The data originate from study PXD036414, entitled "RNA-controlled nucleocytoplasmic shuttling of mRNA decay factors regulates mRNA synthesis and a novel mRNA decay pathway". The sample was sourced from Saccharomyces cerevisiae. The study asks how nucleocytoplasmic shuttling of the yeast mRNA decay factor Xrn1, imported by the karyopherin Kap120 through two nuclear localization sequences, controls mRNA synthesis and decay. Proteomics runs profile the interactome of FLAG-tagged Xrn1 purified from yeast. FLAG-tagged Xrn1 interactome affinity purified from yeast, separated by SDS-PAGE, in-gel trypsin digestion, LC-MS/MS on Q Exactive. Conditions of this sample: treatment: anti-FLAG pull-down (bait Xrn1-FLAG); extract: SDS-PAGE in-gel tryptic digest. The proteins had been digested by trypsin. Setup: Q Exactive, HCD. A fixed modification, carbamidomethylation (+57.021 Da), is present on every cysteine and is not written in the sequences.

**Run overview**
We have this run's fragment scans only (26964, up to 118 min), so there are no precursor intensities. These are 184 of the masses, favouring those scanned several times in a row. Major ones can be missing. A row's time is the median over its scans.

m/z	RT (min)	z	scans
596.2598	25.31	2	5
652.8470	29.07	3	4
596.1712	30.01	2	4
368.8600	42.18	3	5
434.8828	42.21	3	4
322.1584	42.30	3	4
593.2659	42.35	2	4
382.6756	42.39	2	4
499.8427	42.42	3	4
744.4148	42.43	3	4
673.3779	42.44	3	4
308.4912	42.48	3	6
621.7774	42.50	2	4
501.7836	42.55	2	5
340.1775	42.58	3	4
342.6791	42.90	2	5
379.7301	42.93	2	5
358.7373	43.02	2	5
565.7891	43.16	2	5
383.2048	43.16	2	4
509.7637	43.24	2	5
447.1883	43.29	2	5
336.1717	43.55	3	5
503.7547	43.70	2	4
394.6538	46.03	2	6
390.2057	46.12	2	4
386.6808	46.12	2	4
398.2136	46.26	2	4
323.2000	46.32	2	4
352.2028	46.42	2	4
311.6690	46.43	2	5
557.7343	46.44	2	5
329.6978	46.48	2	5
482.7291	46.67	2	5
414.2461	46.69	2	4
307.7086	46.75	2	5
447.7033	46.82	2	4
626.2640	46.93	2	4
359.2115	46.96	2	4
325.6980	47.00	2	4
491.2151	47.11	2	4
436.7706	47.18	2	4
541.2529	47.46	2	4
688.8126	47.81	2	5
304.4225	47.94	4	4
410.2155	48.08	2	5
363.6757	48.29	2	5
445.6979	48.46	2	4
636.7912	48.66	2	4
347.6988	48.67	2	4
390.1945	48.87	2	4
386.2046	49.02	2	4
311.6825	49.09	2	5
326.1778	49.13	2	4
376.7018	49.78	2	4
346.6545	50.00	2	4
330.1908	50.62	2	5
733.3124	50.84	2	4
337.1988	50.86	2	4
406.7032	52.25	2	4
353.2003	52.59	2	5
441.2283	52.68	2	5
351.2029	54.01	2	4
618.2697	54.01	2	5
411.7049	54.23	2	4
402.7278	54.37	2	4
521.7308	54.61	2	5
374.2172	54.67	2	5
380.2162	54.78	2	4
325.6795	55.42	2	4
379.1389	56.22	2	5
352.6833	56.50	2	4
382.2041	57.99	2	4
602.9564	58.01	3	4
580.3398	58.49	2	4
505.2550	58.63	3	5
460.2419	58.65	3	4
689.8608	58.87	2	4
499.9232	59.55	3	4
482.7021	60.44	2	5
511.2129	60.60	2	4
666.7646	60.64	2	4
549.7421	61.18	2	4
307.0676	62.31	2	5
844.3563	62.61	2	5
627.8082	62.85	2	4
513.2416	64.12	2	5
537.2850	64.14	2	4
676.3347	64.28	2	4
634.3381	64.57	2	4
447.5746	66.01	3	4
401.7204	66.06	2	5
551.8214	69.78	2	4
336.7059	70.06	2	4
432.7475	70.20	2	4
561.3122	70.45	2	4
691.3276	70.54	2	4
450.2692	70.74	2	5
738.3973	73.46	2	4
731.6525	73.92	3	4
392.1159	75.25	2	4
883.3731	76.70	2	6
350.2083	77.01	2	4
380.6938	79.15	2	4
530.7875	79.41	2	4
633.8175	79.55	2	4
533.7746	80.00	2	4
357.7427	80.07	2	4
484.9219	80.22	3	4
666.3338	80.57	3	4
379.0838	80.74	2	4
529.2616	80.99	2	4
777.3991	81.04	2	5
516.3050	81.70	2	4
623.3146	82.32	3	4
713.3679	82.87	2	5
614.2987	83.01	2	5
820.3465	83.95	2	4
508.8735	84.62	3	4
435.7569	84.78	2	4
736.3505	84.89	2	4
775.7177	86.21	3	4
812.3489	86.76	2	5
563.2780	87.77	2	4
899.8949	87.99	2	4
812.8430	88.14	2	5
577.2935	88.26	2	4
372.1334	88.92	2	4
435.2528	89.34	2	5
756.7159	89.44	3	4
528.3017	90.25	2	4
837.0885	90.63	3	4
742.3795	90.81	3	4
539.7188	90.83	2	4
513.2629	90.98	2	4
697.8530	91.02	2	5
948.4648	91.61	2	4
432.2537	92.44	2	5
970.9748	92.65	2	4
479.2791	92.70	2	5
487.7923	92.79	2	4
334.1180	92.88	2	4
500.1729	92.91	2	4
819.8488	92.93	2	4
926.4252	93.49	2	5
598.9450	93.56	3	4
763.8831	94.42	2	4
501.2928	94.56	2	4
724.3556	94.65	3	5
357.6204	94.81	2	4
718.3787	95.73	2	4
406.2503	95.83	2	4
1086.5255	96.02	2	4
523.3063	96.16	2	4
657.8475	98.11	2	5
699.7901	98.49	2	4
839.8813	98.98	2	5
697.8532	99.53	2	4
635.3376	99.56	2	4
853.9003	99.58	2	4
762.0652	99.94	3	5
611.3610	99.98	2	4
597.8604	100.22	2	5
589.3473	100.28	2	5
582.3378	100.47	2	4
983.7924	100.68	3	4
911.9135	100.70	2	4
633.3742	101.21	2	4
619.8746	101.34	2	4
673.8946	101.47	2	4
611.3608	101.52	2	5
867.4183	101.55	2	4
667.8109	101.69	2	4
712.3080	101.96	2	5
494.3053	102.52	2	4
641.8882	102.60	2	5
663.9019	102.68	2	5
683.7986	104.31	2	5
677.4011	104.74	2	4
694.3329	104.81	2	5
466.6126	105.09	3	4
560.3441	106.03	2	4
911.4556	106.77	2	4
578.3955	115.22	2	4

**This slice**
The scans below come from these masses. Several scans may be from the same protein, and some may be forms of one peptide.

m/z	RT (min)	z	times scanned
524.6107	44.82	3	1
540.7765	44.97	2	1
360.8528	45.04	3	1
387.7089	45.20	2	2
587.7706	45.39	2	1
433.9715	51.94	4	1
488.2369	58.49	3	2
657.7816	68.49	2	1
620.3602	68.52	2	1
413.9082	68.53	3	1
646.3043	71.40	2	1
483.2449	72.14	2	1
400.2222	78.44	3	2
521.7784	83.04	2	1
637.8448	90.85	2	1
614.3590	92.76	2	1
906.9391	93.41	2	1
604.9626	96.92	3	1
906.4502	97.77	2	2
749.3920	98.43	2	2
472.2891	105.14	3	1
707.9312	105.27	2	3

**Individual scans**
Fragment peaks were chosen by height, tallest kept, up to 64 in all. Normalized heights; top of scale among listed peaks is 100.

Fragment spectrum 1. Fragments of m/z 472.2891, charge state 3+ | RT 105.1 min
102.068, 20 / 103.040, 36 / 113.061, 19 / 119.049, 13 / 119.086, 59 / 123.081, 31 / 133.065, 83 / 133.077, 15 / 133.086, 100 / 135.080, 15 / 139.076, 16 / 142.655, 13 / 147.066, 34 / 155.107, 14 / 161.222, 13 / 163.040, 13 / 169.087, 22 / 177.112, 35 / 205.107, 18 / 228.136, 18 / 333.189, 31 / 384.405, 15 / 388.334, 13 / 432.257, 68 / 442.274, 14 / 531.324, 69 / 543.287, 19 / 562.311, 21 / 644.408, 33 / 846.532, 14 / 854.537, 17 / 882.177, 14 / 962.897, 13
Annotation:
228.136 → b2+
333.189 → y3+
432.257 → y4+
531.324 → y5+
543.287 → b5-H2O+
644.408 → y6+
854.537 → y8+
Proposed peptide: VQFVSPLIVVTGR, very strong
From: Endonuclease CUE2 (CUE2, P36075)

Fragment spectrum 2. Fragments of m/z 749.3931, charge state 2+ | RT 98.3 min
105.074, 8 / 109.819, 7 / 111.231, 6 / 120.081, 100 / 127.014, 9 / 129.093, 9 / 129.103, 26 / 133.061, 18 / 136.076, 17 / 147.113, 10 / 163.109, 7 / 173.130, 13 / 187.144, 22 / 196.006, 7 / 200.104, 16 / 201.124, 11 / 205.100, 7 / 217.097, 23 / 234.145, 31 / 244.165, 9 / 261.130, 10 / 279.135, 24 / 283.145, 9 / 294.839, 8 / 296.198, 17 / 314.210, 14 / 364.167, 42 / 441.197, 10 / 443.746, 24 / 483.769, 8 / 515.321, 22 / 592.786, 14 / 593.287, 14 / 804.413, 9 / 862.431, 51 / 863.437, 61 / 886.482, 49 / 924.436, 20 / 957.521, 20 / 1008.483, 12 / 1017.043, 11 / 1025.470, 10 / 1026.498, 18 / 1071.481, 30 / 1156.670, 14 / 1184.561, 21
Annotation:
120.081 → imm F
129.103 → y1-H2O+
147.113 → y1+
173.130 → a2+
201.124 → b2+
234.145 → y2+
296.198 → b3-H2O+
314.210 → b3+
515.321 → y5+
592.786 → y10++
593.287 → y10++ M+1
924.436 → y8+
1071.481 → y9+
1184.561 → y10+
Proposed peptide: LSILM[+15.9949]DM[+15.9949]FPAISK, very strong
From: Endonuclease CUE2 (CUE2, P36075)

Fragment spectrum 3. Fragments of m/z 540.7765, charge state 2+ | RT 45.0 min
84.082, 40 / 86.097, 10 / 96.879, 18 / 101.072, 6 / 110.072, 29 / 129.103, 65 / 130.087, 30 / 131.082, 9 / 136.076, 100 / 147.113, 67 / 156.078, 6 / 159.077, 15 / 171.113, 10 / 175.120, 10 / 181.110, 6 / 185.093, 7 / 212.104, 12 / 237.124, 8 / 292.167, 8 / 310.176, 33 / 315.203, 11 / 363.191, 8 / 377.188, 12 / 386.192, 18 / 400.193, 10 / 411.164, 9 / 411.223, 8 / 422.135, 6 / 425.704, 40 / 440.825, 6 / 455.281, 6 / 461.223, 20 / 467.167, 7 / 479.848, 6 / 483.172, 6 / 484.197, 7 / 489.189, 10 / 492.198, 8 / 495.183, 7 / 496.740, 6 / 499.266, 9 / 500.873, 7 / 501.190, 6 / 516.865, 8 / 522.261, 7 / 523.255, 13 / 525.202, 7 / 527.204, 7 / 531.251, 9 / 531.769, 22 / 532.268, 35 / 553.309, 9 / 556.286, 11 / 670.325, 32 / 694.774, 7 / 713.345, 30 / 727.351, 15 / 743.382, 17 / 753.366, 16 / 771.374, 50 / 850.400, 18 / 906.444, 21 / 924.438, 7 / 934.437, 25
Annotation:
84.082 → imm K-NH3
129.103 → y1-H2O+
130.087 → y1-NH3+
136.076 → imm Y
147.113 → y1+
292.167 → y2-H2O+
310.176 → y2+
377.188 → b7-H2O++
386.192 → b7++
400.193 → b3+
411.223 → y3+
499.266 → b4+
531.769 → parent-H2O++
532.268 → parent-NH3++
556.286 → b5+
670.325 → b6+
743.382 → a7+
753.366 → b7-H2O+
771.374 → b7+
906.444 → y8-H2O+
924.438 → y8+
934.437 → b8+
Proposed peptide: RNEVGNTYK, very strong
From: Endonuclease CUE2 (CUE2, P36075)

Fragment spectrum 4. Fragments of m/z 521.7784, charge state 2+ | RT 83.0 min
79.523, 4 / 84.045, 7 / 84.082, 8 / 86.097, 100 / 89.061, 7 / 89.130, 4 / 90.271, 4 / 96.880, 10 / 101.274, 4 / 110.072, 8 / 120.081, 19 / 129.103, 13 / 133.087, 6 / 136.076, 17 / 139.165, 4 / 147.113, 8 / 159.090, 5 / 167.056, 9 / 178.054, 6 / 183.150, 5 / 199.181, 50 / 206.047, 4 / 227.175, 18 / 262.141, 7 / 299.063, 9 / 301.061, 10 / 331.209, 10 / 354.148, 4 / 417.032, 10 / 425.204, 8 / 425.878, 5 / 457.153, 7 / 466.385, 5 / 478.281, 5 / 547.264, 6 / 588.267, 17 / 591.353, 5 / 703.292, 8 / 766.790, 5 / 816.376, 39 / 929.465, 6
Annotation:
84.082 → imm K-NH3
86.097 → imm L/I
129.103 → y1-H2O+
136.076 → imm Y
147.113 → y1+
199.181 → a2+
227.175 → b2+
262.141 → y2+
425.204 → y3+
588.267 → y4+
703.292 → y5+
816.376 → y6+
929.465 → y7+
Proposed peptide: IILDYYDK, very strong
From: Endonuclease CUE2 (CUE2, P36075)

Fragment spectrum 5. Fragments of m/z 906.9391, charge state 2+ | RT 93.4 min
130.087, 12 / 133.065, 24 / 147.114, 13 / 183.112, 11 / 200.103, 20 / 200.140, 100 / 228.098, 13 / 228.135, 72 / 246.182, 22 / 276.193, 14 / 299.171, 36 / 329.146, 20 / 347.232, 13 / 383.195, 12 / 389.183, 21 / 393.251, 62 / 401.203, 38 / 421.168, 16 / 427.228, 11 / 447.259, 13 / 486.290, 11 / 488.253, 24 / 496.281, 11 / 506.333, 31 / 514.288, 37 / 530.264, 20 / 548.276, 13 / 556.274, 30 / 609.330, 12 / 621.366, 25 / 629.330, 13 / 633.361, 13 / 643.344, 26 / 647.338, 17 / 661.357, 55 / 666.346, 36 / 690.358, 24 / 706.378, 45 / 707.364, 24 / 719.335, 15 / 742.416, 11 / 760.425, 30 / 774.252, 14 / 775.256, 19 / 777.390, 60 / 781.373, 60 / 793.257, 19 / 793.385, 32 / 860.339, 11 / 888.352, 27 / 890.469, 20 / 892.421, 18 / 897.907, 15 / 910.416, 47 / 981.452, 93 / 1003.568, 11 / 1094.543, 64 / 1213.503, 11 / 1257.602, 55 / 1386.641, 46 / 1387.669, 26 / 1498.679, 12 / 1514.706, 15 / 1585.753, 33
Annotation:
130.087 → y1-NH3+
147.114 → y1+
200.103 → int(AQ)
200.140 → a2+
228.135 → b2+
246.182 → y2+
299.171 → b3+
329.146 → int(AQE)
347.232 → y3+
427.228 → b4+
556.274 → b5+
609.330 → y5+
666.346 → y6+
719.335 → b6+
781.373 → y7+
793.385 → y14++
892.421 → y8-H2O+
910.416 → y8+
981.452 → y9+
1094.543 → y10+
1257.602 → y11+
1386.641 → y12+
1514.706 → y13+
1585.753 → y14+
Proposed peptide: NIAQEYLAEN[+0.9840]GFDTVK, very strong
From: Endonuclease CUE2 (CUE2, P36075)

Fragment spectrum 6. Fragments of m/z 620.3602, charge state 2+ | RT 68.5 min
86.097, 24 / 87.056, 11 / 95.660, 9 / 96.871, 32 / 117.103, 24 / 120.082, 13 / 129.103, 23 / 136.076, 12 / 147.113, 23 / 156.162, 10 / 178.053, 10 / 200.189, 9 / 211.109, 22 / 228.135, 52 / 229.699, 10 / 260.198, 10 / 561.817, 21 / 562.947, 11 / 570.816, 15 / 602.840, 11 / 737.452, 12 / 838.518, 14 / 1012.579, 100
Annotation:
86.097 → imm L/I
129.103 → y1-H2O+
147.113 → y1+
211.109 → b2-NH3+
228.135 → b2+
260.198 → y2+
561.817 → y11-H2O++
570.816 → y11++
838.518 → y8+
1012.579 → y10+
Proposed peptide: VQSSTGLAHVLK, very strong
From: Endonuclease CUE2 (CUE2, P36075)

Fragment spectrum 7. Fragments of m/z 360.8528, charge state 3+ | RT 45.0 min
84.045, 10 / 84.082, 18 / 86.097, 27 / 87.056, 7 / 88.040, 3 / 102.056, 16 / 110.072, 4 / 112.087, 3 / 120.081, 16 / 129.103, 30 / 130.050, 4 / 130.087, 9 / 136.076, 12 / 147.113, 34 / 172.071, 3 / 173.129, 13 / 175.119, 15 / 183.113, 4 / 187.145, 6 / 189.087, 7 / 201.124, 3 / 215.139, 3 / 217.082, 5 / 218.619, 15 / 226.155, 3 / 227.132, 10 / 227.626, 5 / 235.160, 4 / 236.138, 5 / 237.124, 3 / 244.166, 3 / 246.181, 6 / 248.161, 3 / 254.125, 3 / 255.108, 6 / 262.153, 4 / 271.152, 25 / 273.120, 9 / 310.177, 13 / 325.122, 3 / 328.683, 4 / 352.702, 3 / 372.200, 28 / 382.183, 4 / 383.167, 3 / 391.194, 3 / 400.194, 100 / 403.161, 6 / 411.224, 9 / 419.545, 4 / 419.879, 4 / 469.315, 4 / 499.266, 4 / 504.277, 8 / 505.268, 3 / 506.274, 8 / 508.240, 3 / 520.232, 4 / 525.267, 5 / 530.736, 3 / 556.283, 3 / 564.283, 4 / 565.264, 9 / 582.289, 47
Same neutral mass as scan 3, at another charge and at about the same time. Recurring here: scan 3's b3+, b4+, b5+, y1+, y2+ and y3+.
Annotation:
84.045 → imm E-H2O
84.082 → imm K-NH3
87.056 → imm N
102.056 → imm E
112.087 → imm R-NH3
129.103 → y1-H2O+
130.087 → y1-NH3+
136.076 → imm Y
147.113 → y1+
172.071 → int(GN)
254.125 → b2-NH3+
255.108 → int(GNT-H2O)
271.152 → b2+
273.120 → int(GNT)
310.177 → y2+
372.200 → a3+
382.183 → b3-H2O+
383.167 → b3-NH3+
400.194 → b3+
411.224 → y3+
499.266 → b4+
508.240 → y4-NH3+
525.267 → y4+
556.283 → b5+
564.283 → y5-H2O+
565.264 → y5-NH3+
582.289 → y5+
Proposed peptide: RNEVGNTYK, very strong
From: Endonuclease CUE2 (CUE2, P36075)

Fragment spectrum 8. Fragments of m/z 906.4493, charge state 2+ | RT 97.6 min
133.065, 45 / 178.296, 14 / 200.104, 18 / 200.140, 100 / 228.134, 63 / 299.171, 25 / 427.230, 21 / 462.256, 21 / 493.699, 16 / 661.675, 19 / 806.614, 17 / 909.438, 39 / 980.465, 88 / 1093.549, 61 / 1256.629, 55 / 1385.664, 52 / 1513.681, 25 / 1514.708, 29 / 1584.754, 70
Compared with scan 5, this peptide measures about 0.98 Da lighter. Recurring here: scan 5's b2+, b3+ and b4+. Moved by the same mass: that scan's y8+ to 909.438, y9+ to 980.465, y10+ to 1093.549, y11+ to 1256.629, y12+ to 1385.664.
Annotation:
200.104 → int(AQ)
200.140 → a2+
228.134 → b2+
299.171 → b3+
427.230 → b4+
462.256 → y4+
909.438 → y8+
980.465 → y9+
1093.549 → y10+
1256.629 → y11+
1385.664 → y12+
1584.754 → y14+
Proposed peptide: NIAQEYLAENGFDTVK, very strong
From: Endonuclease CUE2 (CUE2, P36075)

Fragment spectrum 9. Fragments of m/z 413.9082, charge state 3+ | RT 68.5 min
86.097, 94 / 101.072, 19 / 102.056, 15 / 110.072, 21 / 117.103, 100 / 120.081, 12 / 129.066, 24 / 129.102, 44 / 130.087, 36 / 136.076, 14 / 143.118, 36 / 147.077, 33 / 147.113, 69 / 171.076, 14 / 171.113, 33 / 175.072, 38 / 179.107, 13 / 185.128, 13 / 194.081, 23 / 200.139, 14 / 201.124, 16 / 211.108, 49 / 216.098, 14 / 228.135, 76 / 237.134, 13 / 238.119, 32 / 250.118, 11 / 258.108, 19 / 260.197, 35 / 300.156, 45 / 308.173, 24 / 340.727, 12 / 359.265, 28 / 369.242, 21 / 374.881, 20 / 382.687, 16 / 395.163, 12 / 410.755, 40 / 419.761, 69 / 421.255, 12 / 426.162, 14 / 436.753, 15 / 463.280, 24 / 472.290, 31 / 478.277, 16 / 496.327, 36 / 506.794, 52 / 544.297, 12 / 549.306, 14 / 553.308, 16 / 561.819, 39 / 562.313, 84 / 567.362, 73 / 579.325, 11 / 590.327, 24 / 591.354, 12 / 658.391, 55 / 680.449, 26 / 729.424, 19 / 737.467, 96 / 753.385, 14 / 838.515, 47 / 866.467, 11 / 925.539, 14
Same neutral mass as scan 6, at another charge and at about the same time. The peaks in common include scan 6's b2+, y1+, y2+ and y8+.
Annotation:
86.097 → imm L/I
101.072 → imm Q
110.072 → imm H
129.102 → y1-H2O+
130.087 → y1-NH3+
143.118 → int(GL-CO)
147.077 → int(SS-CO)
147.113 → y1+
171.113 → int(GL)
175.072 → int(SS)
185.128 → int(LA)
200.139 → a2+
211.108 → b2-NH3+
216.098 → int(QS)
228.135 → b2+
237.134 → int(HV)
260.197 → y2+
308.173 → int(AHV)
340.727 → y6++
359.265 → y3+
369.242 → y7++
410.755 → y8-H2O++
419.761 → y8++
421.255 → int(LAHV)
463.280 → y9++
496.327 → y4+
506.794 → y10++
561.819 → y11-H2O++
562.313 → y11-NH3++
567.362 → y5+
680.449 → y6+
737.467 → y7+
838.515 → y8+
Proposed peptide: VQSSTGLAHVLK, very strong
From: Endonuclease CUE2 (CUE2, P36075)

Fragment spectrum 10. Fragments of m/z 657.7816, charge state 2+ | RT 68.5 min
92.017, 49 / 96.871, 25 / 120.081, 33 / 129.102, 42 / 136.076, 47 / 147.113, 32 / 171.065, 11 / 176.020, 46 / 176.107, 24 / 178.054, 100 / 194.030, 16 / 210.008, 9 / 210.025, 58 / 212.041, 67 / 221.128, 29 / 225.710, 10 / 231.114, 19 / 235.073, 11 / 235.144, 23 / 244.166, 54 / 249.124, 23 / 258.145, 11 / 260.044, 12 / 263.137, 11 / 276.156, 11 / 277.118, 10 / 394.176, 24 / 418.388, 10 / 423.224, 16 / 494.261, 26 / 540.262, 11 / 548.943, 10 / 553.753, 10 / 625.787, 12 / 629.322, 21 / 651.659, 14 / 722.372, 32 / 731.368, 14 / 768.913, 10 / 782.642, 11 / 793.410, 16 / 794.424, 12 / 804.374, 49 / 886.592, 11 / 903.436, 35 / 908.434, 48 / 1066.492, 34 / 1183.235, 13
Annotation:
120.081 → imm F
129.102 → y1-H2O+
147.113 → y1+
258.145 → y2-H2O+
276.156 → y2+
423.224 → y3+
494.261 → y4+
722.372 → y6+
793.410 → y7+
908.434 → y8+
Proposed peptide: GDSM[+15.9949]DAEVAFEK, very strong
From: Cysteine--tRNA ligase (YNL247W, P53852)

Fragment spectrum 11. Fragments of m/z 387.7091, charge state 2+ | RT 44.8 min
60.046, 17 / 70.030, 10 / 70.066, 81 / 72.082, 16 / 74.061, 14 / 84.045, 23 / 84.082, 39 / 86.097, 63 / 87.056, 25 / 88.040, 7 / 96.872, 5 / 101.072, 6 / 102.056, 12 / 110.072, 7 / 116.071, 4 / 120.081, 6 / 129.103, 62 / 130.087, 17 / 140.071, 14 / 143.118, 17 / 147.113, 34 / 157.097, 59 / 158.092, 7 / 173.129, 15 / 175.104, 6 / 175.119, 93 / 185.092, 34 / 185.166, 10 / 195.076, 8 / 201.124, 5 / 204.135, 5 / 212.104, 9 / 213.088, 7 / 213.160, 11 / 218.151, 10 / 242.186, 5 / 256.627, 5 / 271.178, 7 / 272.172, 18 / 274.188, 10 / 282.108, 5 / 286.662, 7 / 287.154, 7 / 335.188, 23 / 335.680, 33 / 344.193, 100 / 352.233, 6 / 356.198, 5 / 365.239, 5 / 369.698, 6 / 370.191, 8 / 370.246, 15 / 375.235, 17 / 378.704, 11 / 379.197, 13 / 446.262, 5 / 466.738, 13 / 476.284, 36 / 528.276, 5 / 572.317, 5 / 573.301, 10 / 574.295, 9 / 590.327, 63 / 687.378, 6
Annotation:
60.046 → a1+
70.066 → imm P
72.082 → imm V
74.061 → imm T
87.056 → imm N
157.097 → a2+
158.092 → y1-NH3+
173.129 → int(TV-CO)
175.119 → y1+
185.092 → b2+
201.124 → int(TV)
212.104 → int(PN)
274.188 → y2+
282.108 → b3-NH3+
286.662 → y5-H2O++
287.154 → y5-NH3++
335.188 → y6-H2O++
335.680 → y6-NH3++
344.193 → y6++
375.235 → y3+
378.704 → parent-H2O++
379.197 → parent-NH3++
476.284 → y4+
572.317 → y5-H2O+
573.301 → y5-NH3+
590.327 → y5+
687.378 → y6+
Proposed peptide: SPNTTVR, very strong
From: Endonuclease CUE2 (CUE2, P36075)

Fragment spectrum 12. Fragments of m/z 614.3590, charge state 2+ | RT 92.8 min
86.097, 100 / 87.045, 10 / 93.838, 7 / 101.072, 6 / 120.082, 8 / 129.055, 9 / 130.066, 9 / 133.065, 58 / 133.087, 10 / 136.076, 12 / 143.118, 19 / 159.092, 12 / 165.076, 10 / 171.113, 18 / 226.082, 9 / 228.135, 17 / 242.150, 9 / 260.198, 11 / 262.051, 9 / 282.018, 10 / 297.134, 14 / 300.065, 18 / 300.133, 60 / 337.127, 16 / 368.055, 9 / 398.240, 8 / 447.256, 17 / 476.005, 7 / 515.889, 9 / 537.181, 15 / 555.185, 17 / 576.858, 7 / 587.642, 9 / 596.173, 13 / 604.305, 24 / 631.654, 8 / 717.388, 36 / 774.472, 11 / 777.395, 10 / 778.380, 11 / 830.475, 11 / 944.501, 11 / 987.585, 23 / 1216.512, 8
Annotation:
86.097 → imm L/I
101.072 → imm Q
143.118 → a2+
171.113 → b2+
398.240 → b4+
604.305 → y5+
717.388 → y6+
830.475 → y7+
Proposed peptide: GILNIISQNQK, very strong
From: Suppressor of glycerol defect protein 1 (SGD1, Q06132)

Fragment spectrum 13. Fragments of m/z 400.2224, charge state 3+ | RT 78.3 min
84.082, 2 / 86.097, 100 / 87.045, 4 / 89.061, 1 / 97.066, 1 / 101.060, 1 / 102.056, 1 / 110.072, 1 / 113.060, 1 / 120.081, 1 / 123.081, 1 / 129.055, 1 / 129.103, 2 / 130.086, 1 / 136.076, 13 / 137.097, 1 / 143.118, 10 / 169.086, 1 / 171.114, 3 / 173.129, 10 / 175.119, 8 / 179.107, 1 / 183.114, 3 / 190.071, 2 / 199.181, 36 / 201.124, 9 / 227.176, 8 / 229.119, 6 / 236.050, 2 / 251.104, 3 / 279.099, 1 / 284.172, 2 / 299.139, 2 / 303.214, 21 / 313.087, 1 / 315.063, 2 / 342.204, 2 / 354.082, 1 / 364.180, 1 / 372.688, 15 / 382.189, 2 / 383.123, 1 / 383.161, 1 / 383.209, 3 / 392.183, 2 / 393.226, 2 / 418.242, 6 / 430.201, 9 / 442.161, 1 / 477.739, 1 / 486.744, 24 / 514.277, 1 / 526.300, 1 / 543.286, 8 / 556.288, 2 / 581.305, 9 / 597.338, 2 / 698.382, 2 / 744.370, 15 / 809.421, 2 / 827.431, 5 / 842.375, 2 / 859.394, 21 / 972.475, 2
Compared with scan 4, this peptide measures about 156.10 Da heavier. Recurring here: that scan's b2+. Moved by the same mass: that scan's y1+ to 303.214 (y2+ here), y2+ to 418.242 (y3+ here), y3+ to 581.305 (y4+ here), y4+ to 744.370 (y5+ here), y5+ to 859.394 (y6+ here).
Annotation:
84.082 → imm K-NH3
86.097 → imm L/I
136.076 → imm Y
175.119 → y1+
199.181 → a2+
201.124 → int(LD-CO)
227.176 → b2+
229.119 → int(LD)
251.104 → int(DY-CO)
279.099 → int(DY)
303.214 → y2+
342.204 → int(ILD)
372.688 → y5++
392.183 → int(LDY)
418.242 → y3+
430.201 → y6++
442.161 → int(DYY)
477.739 → y7-H2O++
486.744 → y7++
543.286 → y8++
581.305 → y4+
744.370 → y5+
842.375 → y6-NH3+
859.394 → y6+
972.475 → y7+
Proposed peptide: IILDYYDKR, very strong
From: Endonuclease CUE2 (CUE2, P36075)

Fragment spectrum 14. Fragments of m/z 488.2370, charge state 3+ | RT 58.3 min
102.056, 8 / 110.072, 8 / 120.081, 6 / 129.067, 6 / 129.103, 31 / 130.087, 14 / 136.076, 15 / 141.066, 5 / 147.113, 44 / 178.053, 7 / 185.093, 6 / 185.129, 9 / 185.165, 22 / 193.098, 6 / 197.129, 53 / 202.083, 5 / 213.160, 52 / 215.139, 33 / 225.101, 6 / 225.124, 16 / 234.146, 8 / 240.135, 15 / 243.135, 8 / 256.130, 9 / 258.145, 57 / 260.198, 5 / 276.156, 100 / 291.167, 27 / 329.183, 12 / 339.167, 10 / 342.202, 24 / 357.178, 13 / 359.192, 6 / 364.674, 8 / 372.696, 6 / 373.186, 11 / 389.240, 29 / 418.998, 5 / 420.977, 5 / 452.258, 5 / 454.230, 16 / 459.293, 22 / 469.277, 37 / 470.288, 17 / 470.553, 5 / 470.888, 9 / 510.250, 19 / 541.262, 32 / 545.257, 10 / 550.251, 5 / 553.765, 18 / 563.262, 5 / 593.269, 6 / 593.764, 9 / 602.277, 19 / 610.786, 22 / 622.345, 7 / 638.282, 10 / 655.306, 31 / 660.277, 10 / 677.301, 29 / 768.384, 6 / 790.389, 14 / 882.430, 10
Annotation:
102.056 → a1+
110.072 → imm H
129.103 → y1-H2O+
130.087 → y1-NH3+
136.076 → imm Y
147.113 → y1+
202.083 → int(NS)
215.139 → a2+
225.101 → int(SH)
225.124 → b2-H2O+
234.146 → y2+
243.135 → b2+
291.167 → y3+
329.183 → a3+
339.167 → b3-H2O+
357.178 → b3+
454.230 → y4+
510.250 → y9++
541.262 → y5+
545.257 → y10-NH3++
553.765 → y10++
563.262 → b5-H2O+
602.277 → y11-NH3++
610.786 → y11++
638.282 → y6-NH3+
655.306 → y6+
677.301 → b6-H2O+
768.384 → y7+
790.389 → b7-H2O+
882.430 → y8+
Proposed peptide: ELNSHNINSYGSK, very strong
From: Endonuclease CUE2 (CUE2, P36075)

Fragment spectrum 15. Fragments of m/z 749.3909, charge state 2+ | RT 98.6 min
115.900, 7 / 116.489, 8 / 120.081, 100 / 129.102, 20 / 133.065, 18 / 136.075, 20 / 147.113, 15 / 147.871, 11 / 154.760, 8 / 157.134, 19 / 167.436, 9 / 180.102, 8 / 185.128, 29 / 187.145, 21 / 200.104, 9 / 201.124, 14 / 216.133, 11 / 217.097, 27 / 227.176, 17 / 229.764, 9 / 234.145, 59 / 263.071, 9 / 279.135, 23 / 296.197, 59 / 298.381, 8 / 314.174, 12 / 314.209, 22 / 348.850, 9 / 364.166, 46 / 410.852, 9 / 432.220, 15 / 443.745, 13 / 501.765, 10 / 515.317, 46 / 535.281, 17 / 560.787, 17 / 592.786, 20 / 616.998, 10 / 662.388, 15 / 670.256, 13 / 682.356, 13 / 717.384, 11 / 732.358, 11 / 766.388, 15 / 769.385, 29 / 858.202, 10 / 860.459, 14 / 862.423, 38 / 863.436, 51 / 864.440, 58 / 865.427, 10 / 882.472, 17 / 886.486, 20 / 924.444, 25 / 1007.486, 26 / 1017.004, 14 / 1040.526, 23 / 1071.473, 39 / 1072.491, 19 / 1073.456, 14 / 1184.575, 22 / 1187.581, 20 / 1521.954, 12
Same precursor as scan 2 and at about the same time. Shared peaks include scan 2's b3+, y1+, y2+, y5+, y8+, y9+, y10+ and y10++.
Annotation:
120.081 → imm F
129.102 → y1-H2O+
147.113 → y1+
201.124 → b2+
216.133 → y2-H2O+
234.145 → y2+
296.197 → b3-H2O+
314.209 → b3+
515.317 → y5+
560.787 → y10-CH4SO++
592.786 → y10++
662.388 → y6+
924.444 → y8+
1007.486 → y9-CH4SO+
1071.473 → y9+
1184.575 → y10+
Proposed peptide: LSILM[+15.9949]DM[+15.9949]FPAISK, very strong
From: Endonuclease CUE2 (CUE2, P36075)

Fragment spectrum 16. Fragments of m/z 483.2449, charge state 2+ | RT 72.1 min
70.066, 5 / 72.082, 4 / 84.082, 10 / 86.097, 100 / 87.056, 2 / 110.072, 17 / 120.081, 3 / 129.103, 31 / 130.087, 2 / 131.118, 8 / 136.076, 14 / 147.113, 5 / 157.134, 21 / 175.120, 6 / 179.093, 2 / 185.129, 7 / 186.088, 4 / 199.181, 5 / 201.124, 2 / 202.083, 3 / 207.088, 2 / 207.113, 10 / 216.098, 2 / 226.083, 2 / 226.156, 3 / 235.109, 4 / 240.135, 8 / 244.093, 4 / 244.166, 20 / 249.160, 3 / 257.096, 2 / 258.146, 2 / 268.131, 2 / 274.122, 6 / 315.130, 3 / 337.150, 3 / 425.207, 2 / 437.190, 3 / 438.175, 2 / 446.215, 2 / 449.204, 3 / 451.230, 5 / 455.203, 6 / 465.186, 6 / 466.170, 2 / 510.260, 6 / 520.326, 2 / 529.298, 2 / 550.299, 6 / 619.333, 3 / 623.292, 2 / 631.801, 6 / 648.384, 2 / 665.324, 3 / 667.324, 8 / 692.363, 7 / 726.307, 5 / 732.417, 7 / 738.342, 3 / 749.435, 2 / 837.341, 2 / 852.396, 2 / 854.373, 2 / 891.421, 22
Annotation:
70.066 → imm P
84.082 → imm K-NH3
86.097 → imm L/I
129.103 → y1-H2O+
130.087 → y1-NH3+
136.076 → imm Y
147.113 → y1+
226.156 → y2-H2O+
244.166 → y2+
274.122 → b2+
437.190 → b3+
449.204 → int(YGLD)
529.298 → y5+
692.363 → y6+
852.396 → y7+
Proposed peptide: LCYGLDPK, very strong
From: Ribonucleoside-diphosphate reductase large chain 1 (RNR1, P21524)

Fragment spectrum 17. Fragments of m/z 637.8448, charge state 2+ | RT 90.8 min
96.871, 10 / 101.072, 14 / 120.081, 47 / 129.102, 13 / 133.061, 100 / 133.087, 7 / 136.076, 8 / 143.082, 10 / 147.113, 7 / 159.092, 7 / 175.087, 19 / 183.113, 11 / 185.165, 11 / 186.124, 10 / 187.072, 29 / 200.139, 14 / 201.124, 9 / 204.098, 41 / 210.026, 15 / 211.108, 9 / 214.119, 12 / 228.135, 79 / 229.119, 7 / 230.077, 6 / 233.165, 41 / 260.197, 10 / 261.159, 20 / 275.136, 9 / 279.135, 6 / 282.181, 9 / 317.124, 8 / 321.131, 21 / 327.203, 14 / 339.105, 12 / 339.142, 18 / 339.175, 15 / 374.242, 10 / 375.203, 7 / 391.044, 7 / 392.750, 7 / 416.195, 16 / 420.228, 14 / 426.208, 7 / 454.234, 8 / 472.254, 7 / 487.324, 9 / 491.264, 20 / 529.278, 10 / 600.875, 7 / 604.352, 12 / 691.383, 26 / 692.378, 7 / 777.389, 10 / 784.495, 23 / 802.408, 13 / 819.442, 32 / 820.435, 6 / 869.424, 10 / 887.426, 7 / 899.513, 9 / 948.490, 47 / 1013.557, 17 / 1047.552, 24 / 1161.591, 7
Annotation:
101.072 → imm Q
129.102 → y1-H2O+
147.113 → y1+
200.139 → a2+
211.108 → b2-NH3+
228.135 → b2+
260.197 → y2+
327.203 → b3+
420.228 → y3+
491.264 → y4+
604.352 → y5+
691.383 → y6+
802.408 → y7-NH3+
819.442 → y7+
948.490 → y8+
1047.552 → y9+
1161.591 → y10+
Proposed peptide: LNVEQSLACLK, very strong
From: Clathrin heavy chain (CHC1, P22137)

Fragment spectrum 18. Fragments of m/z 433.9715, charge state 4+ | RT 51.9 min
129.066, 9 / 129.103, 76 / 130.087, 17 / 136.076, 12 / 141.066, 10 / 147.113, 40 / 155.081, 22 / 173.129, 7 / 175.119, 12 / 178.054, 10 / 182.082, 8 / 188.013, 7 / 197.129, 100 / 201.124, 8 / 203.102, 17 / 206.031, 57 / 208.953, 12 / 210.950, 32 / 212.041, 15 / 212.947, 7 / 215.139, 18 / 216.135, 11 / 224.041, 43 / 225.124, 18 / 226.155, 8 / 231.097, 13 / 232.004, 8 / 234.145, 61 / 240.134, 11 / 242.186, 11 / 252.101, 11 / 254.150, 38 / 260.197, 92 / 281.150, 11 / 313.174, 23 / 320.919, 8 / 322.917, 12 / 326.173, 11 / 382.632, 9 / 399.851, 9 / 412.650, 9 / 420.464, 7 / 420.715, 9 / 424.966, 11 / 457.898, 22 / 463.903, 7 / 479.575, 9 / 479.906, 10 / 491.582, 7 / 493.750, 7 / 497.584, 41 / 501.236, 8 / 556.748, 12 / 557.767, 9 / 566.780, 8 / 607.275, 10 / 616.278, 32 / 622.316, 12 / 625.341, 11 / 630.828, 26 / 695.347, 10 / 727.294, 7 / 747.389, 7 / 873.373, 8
Annotation:
129.103 → y1-H2O+
130.087 → y1-NH3+
147.113 → y1+
215.139 → a2+
225.124 → b2-H2O+
242.186 → y2-H2O+
260.197 → y2+
326.173 → b3-H2O+
463.903 → y11+++
497.584 → y12+++
566.780 → y9++
622.316 → y10-NH3++
630.828 → y10++
695.347 → y11++
747.389 → y6+
Proposed peptide: ELTEKEQQEDKDLK, very strong
From: Serine--tRNA ligase, cytoplasmic (SES1, P07284)

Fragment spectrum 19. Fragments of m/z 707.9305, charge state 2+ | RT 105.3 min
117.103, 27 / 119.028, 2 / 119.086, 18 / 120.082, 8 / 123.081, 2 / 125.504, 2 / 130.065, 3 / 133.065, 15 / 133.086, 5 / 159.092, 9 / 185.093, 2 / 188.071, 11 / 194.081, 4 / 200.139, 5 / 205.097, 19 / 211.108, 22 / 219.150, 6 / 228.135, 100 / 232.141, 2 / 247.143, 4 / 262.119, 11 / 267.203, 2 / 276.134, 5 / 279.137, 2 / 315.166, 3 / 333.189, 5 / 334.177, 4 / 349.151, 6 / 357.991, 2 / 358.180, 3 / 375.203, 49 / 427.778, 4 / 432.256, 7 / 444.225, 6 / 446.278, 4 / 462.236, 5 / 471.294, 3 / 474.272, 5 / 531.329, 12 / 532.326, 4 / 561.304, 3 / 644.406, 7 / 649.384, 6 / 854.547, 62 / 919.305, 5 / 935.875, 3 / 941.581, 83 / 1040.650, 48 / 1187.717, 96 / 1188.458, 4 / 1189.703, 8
The same neutral mass as scan 1, at another charge and at about the same time. The peaks in common include scan 1's b2+, y3+, y4+, y5+, y6+ and y8+.
Annotation:
120.082 → imm F
185.093 → int(SP)
200.139 → a2+
211.108 → b2-NH3+
219.150 → int(FV-CO)
228.135 → b2+
232.141 → y2+
247.143 → int(FV)
276.134 → int(QF)
333.189 → y3+
334.177 → int(FVS)
358.180 → b3-NH3+
375.203 → b3+
427.778 → y8++
432.256 → y4+
446.278 → a4+
462.236 → int(QFVS)
471.294 → y9++
474.272 → b4+
531.329 → y5+
561.304 → b5+
644.406 → y6+
649.384 → y12-H2O++
854.547 → y8+
941.581 → y9+
1040.650 → y10+
1187.717 → y11+
Proposed peptide: VQFVSPLIVVTGR, very strong
From: Endonuclease CUE2 (CUE2, P36075)

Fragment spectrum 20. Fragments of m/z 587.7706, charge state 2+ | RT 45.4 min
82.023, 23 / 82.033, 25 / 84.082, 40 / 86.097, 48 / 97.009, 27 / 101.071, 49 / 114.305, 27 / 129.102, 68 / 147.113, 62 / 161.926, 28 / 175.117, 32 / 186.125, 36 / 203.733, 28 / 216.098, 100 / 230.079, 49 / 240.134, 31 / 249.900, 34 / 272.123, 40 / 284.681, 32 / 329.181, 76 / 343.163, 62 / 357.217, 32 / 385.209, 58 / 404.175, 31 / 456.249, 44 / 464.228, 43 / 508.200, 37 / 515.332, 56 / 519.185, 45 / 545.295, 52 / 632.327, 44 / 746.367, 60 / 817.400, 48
Annotation:
84.082 → imm K-NH3
101.071 → imm Q
129.102 → y1-H2O+
147.113 → y1+
230.079 → b2+
464.228 → y9-H2O++
545.295 → y5+
632.327 → y6+
746.367 → y7+
817.400 → y8+
Proposed peptide: DNQANSPDSVK, very strong
From: Endonuclease CUE2 (CUE2, P36075)

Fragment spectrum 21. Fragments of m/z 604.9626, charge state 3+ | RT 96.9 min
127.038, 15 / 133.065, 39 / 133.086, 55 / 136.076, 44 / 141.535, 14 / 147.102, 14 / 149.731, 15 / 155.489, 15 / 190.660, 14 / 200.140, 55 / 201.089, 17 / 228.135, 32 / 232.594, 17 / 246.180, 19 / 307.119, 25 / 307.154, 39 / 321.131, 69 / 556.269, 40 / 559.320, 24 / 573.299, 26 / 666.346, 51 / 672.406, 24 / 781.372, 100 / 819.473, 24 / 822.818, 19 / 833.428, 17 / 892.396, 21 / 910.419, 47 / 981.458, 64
Same neutral mass as scan 5, in a different charge state, but 4 min later. Recurring here: scan 5's b2+, b5+, y2+, y6+, y7+, y8+ and y9+.
Annotation:
136.076 → imm Y
200.140 → a2+
201.089 → int(AE)
228.135 → b2+
246.180 → y2+
556.269 → b5+
666.346 → y6+
781.372 → y7+
892.396 → y8-H2O+
910.419 → y8+
981.458 → y9+
Proposed peptide: NIAQEYLAEN[+0.9840]GFDTVK, strong
From: Endonuclease CUE2 (CUE2, P36075)

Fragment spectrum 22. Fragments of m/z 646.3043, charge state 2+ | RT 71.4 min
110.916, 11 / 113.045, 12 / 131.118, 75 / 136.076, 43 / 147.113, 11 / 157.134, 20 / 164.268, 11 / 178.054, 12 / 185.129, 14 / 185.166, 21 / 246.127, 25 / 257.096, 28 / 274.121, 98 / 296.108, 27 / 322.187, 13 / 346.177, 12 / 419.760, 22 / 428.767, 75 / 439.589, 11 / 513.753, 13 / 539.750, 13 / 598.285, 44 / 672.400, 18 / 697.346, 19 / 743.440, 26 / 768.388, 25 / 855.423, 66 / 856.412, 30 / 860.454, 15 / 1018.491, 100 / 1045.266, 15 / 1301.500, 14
Annotation:
136.076 → imm Y
147.113 → y1+
246.127 → a2+
274.121 → b2+
598.285 → y5+
697.346 → y6+
768.388 → y7+
855.423 → y8+
1018.491 → y9+
Proposed peptide: LCYSAVSNYSK, very strong
From: Clathrin heavy chain (CHC1, P22137)

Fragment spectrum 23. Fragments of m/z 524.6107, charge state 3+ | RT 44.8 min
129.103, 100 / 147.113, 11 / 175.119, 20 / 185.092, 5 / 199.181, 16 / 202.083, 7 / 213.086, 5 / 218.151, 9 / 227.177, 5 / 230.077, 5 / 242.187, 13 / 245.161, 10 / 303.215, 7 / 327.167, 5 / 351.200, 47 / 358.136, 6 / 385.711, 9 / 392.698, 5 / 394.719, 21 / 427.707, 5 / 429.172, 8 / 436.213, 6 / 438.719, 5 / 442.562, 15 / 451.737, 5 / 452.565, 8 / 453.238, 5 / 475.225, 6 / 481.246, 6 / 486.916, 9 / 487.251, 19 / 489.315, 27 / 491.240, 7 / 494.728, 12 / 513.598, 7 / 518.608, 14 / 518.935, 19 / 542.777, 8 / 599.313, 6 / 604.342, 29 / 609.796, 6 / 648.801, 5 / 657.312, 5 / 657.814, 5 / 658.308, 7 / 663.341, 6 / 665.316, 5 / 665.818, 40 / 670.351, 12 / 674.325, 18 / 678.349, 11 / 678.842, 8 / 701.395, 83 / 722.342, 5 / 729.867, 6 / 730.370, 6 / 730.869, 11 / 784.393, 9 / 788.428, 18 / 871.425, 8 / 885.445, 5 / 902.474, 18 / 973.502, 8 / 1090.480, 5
Annotation:
175.119 → y1+
185.092 → int(SP)
202.083 → int(NS)
213.086 → int(PD)
230.077 → int(DN)
242.187 → b2+
245.161 → y4++
303.215 → y2+
327.167 → b6-NH3++
351.200 → y6++
358.136 → int(DNQ)
385.711 → y7-H2O++
392.698 → b7++
394.719 → y7++
427.707 → b8-NH3++
429.172 → int(DNQA)
436.213 → b8++
451.737 → y8++
453.238 → b4-H2O+
486.916 → y13+++
487.251 → y9++
489.315 → y4+
518.608 → parent-H2O+++
518.935 → parent-NH3+++
542.777 → y10-NH3++
599.313 → b5+
604.342 → y5+
657.312 → y12-NH3++
657.814 → y12-NH3++ M+1
665.818 → y12++
670.351 → b6+
701.395 → y6+
729.867 → y13++
730.370 → y13++ M+1
730.869 → y13++ M+2
784.393 → b7+
788.428 → y7+
871.425 → b8+
885.445 → y8-NH3+
902.474 → y8+
973.502 → y9+
Proposed peptide: LKDNQANSPDSVKR, very strong
From: Endonuclease CUE2 (CUE2, P36075)

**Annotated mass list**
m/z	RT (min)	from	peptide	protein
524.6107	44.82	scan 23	LKDNQANSPDSVKR	CUE2
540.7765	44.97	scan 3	RNEVGNTYK	CUE2
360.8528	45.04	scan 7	RNEVGNTYK	CUE2
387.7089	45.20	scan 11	SPNTTVR	CUE2
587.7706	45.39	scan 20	DNQANSPDSVK	CUE2
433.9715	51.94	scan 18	ELTEKEQQEDKDLK	SES1
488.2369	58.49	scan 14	ELNSHNINSYGSK	CUE2
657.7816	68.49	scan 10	GDSM[+15.9949]DAEVAFEK	YNL247W
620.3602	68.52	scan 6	VQSSTGLAHVLK	CUE2
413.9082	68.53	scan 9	VQSSTGLAHVLK	CUE2
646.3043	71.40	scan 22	LCYSAVSNYSK	CHC1
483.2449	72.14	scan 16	LCYGLDPK	RNR1
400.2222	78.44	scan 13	IILDYYDKR	CUE2
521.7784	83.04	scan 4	IILDYYDK	CUE2
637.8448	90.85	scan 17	LNVEQSLACLK	CHC1
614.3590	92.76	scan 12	GILNIISQNQK	SGD1
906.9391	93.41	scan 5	NIAQEYLAEN[+0.9840]GFDTVK	CUE2
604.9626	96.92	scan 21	NIAQEYLAEN[+0.9840]GFDTVK	CUE2
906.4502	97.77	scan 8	NIAQEYLAENGFDTVK	CUE2
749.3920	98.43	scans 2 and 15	LSILM[+15.9949]DM[+15.9949]FPAISK	CUE2
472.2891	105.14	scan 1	VQFVSPLIVVTGR	CUE2
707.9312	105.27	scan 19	VQFVSPLIVVTGR	CUE2

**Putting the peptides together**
- Scans 1, 2, 3, 4, 5, 6, 7, 8, 9, 11, 13, 14, 15, 19, 20, 21 and 23: 11 peptides of Endonuclease CUE2 (CUE2, P36075). These scans cover residues 13-25, 102-115, 141-156, 161-169, 183-189, 193-204, 314-322 and 377-402 of its 443 residues.
- Scans 17 and 22: 2 peptides of Clathrin heavy chain (CHC1, P22137). These scans cover residues 664-674 and 1222-1232 of its 1653 residues.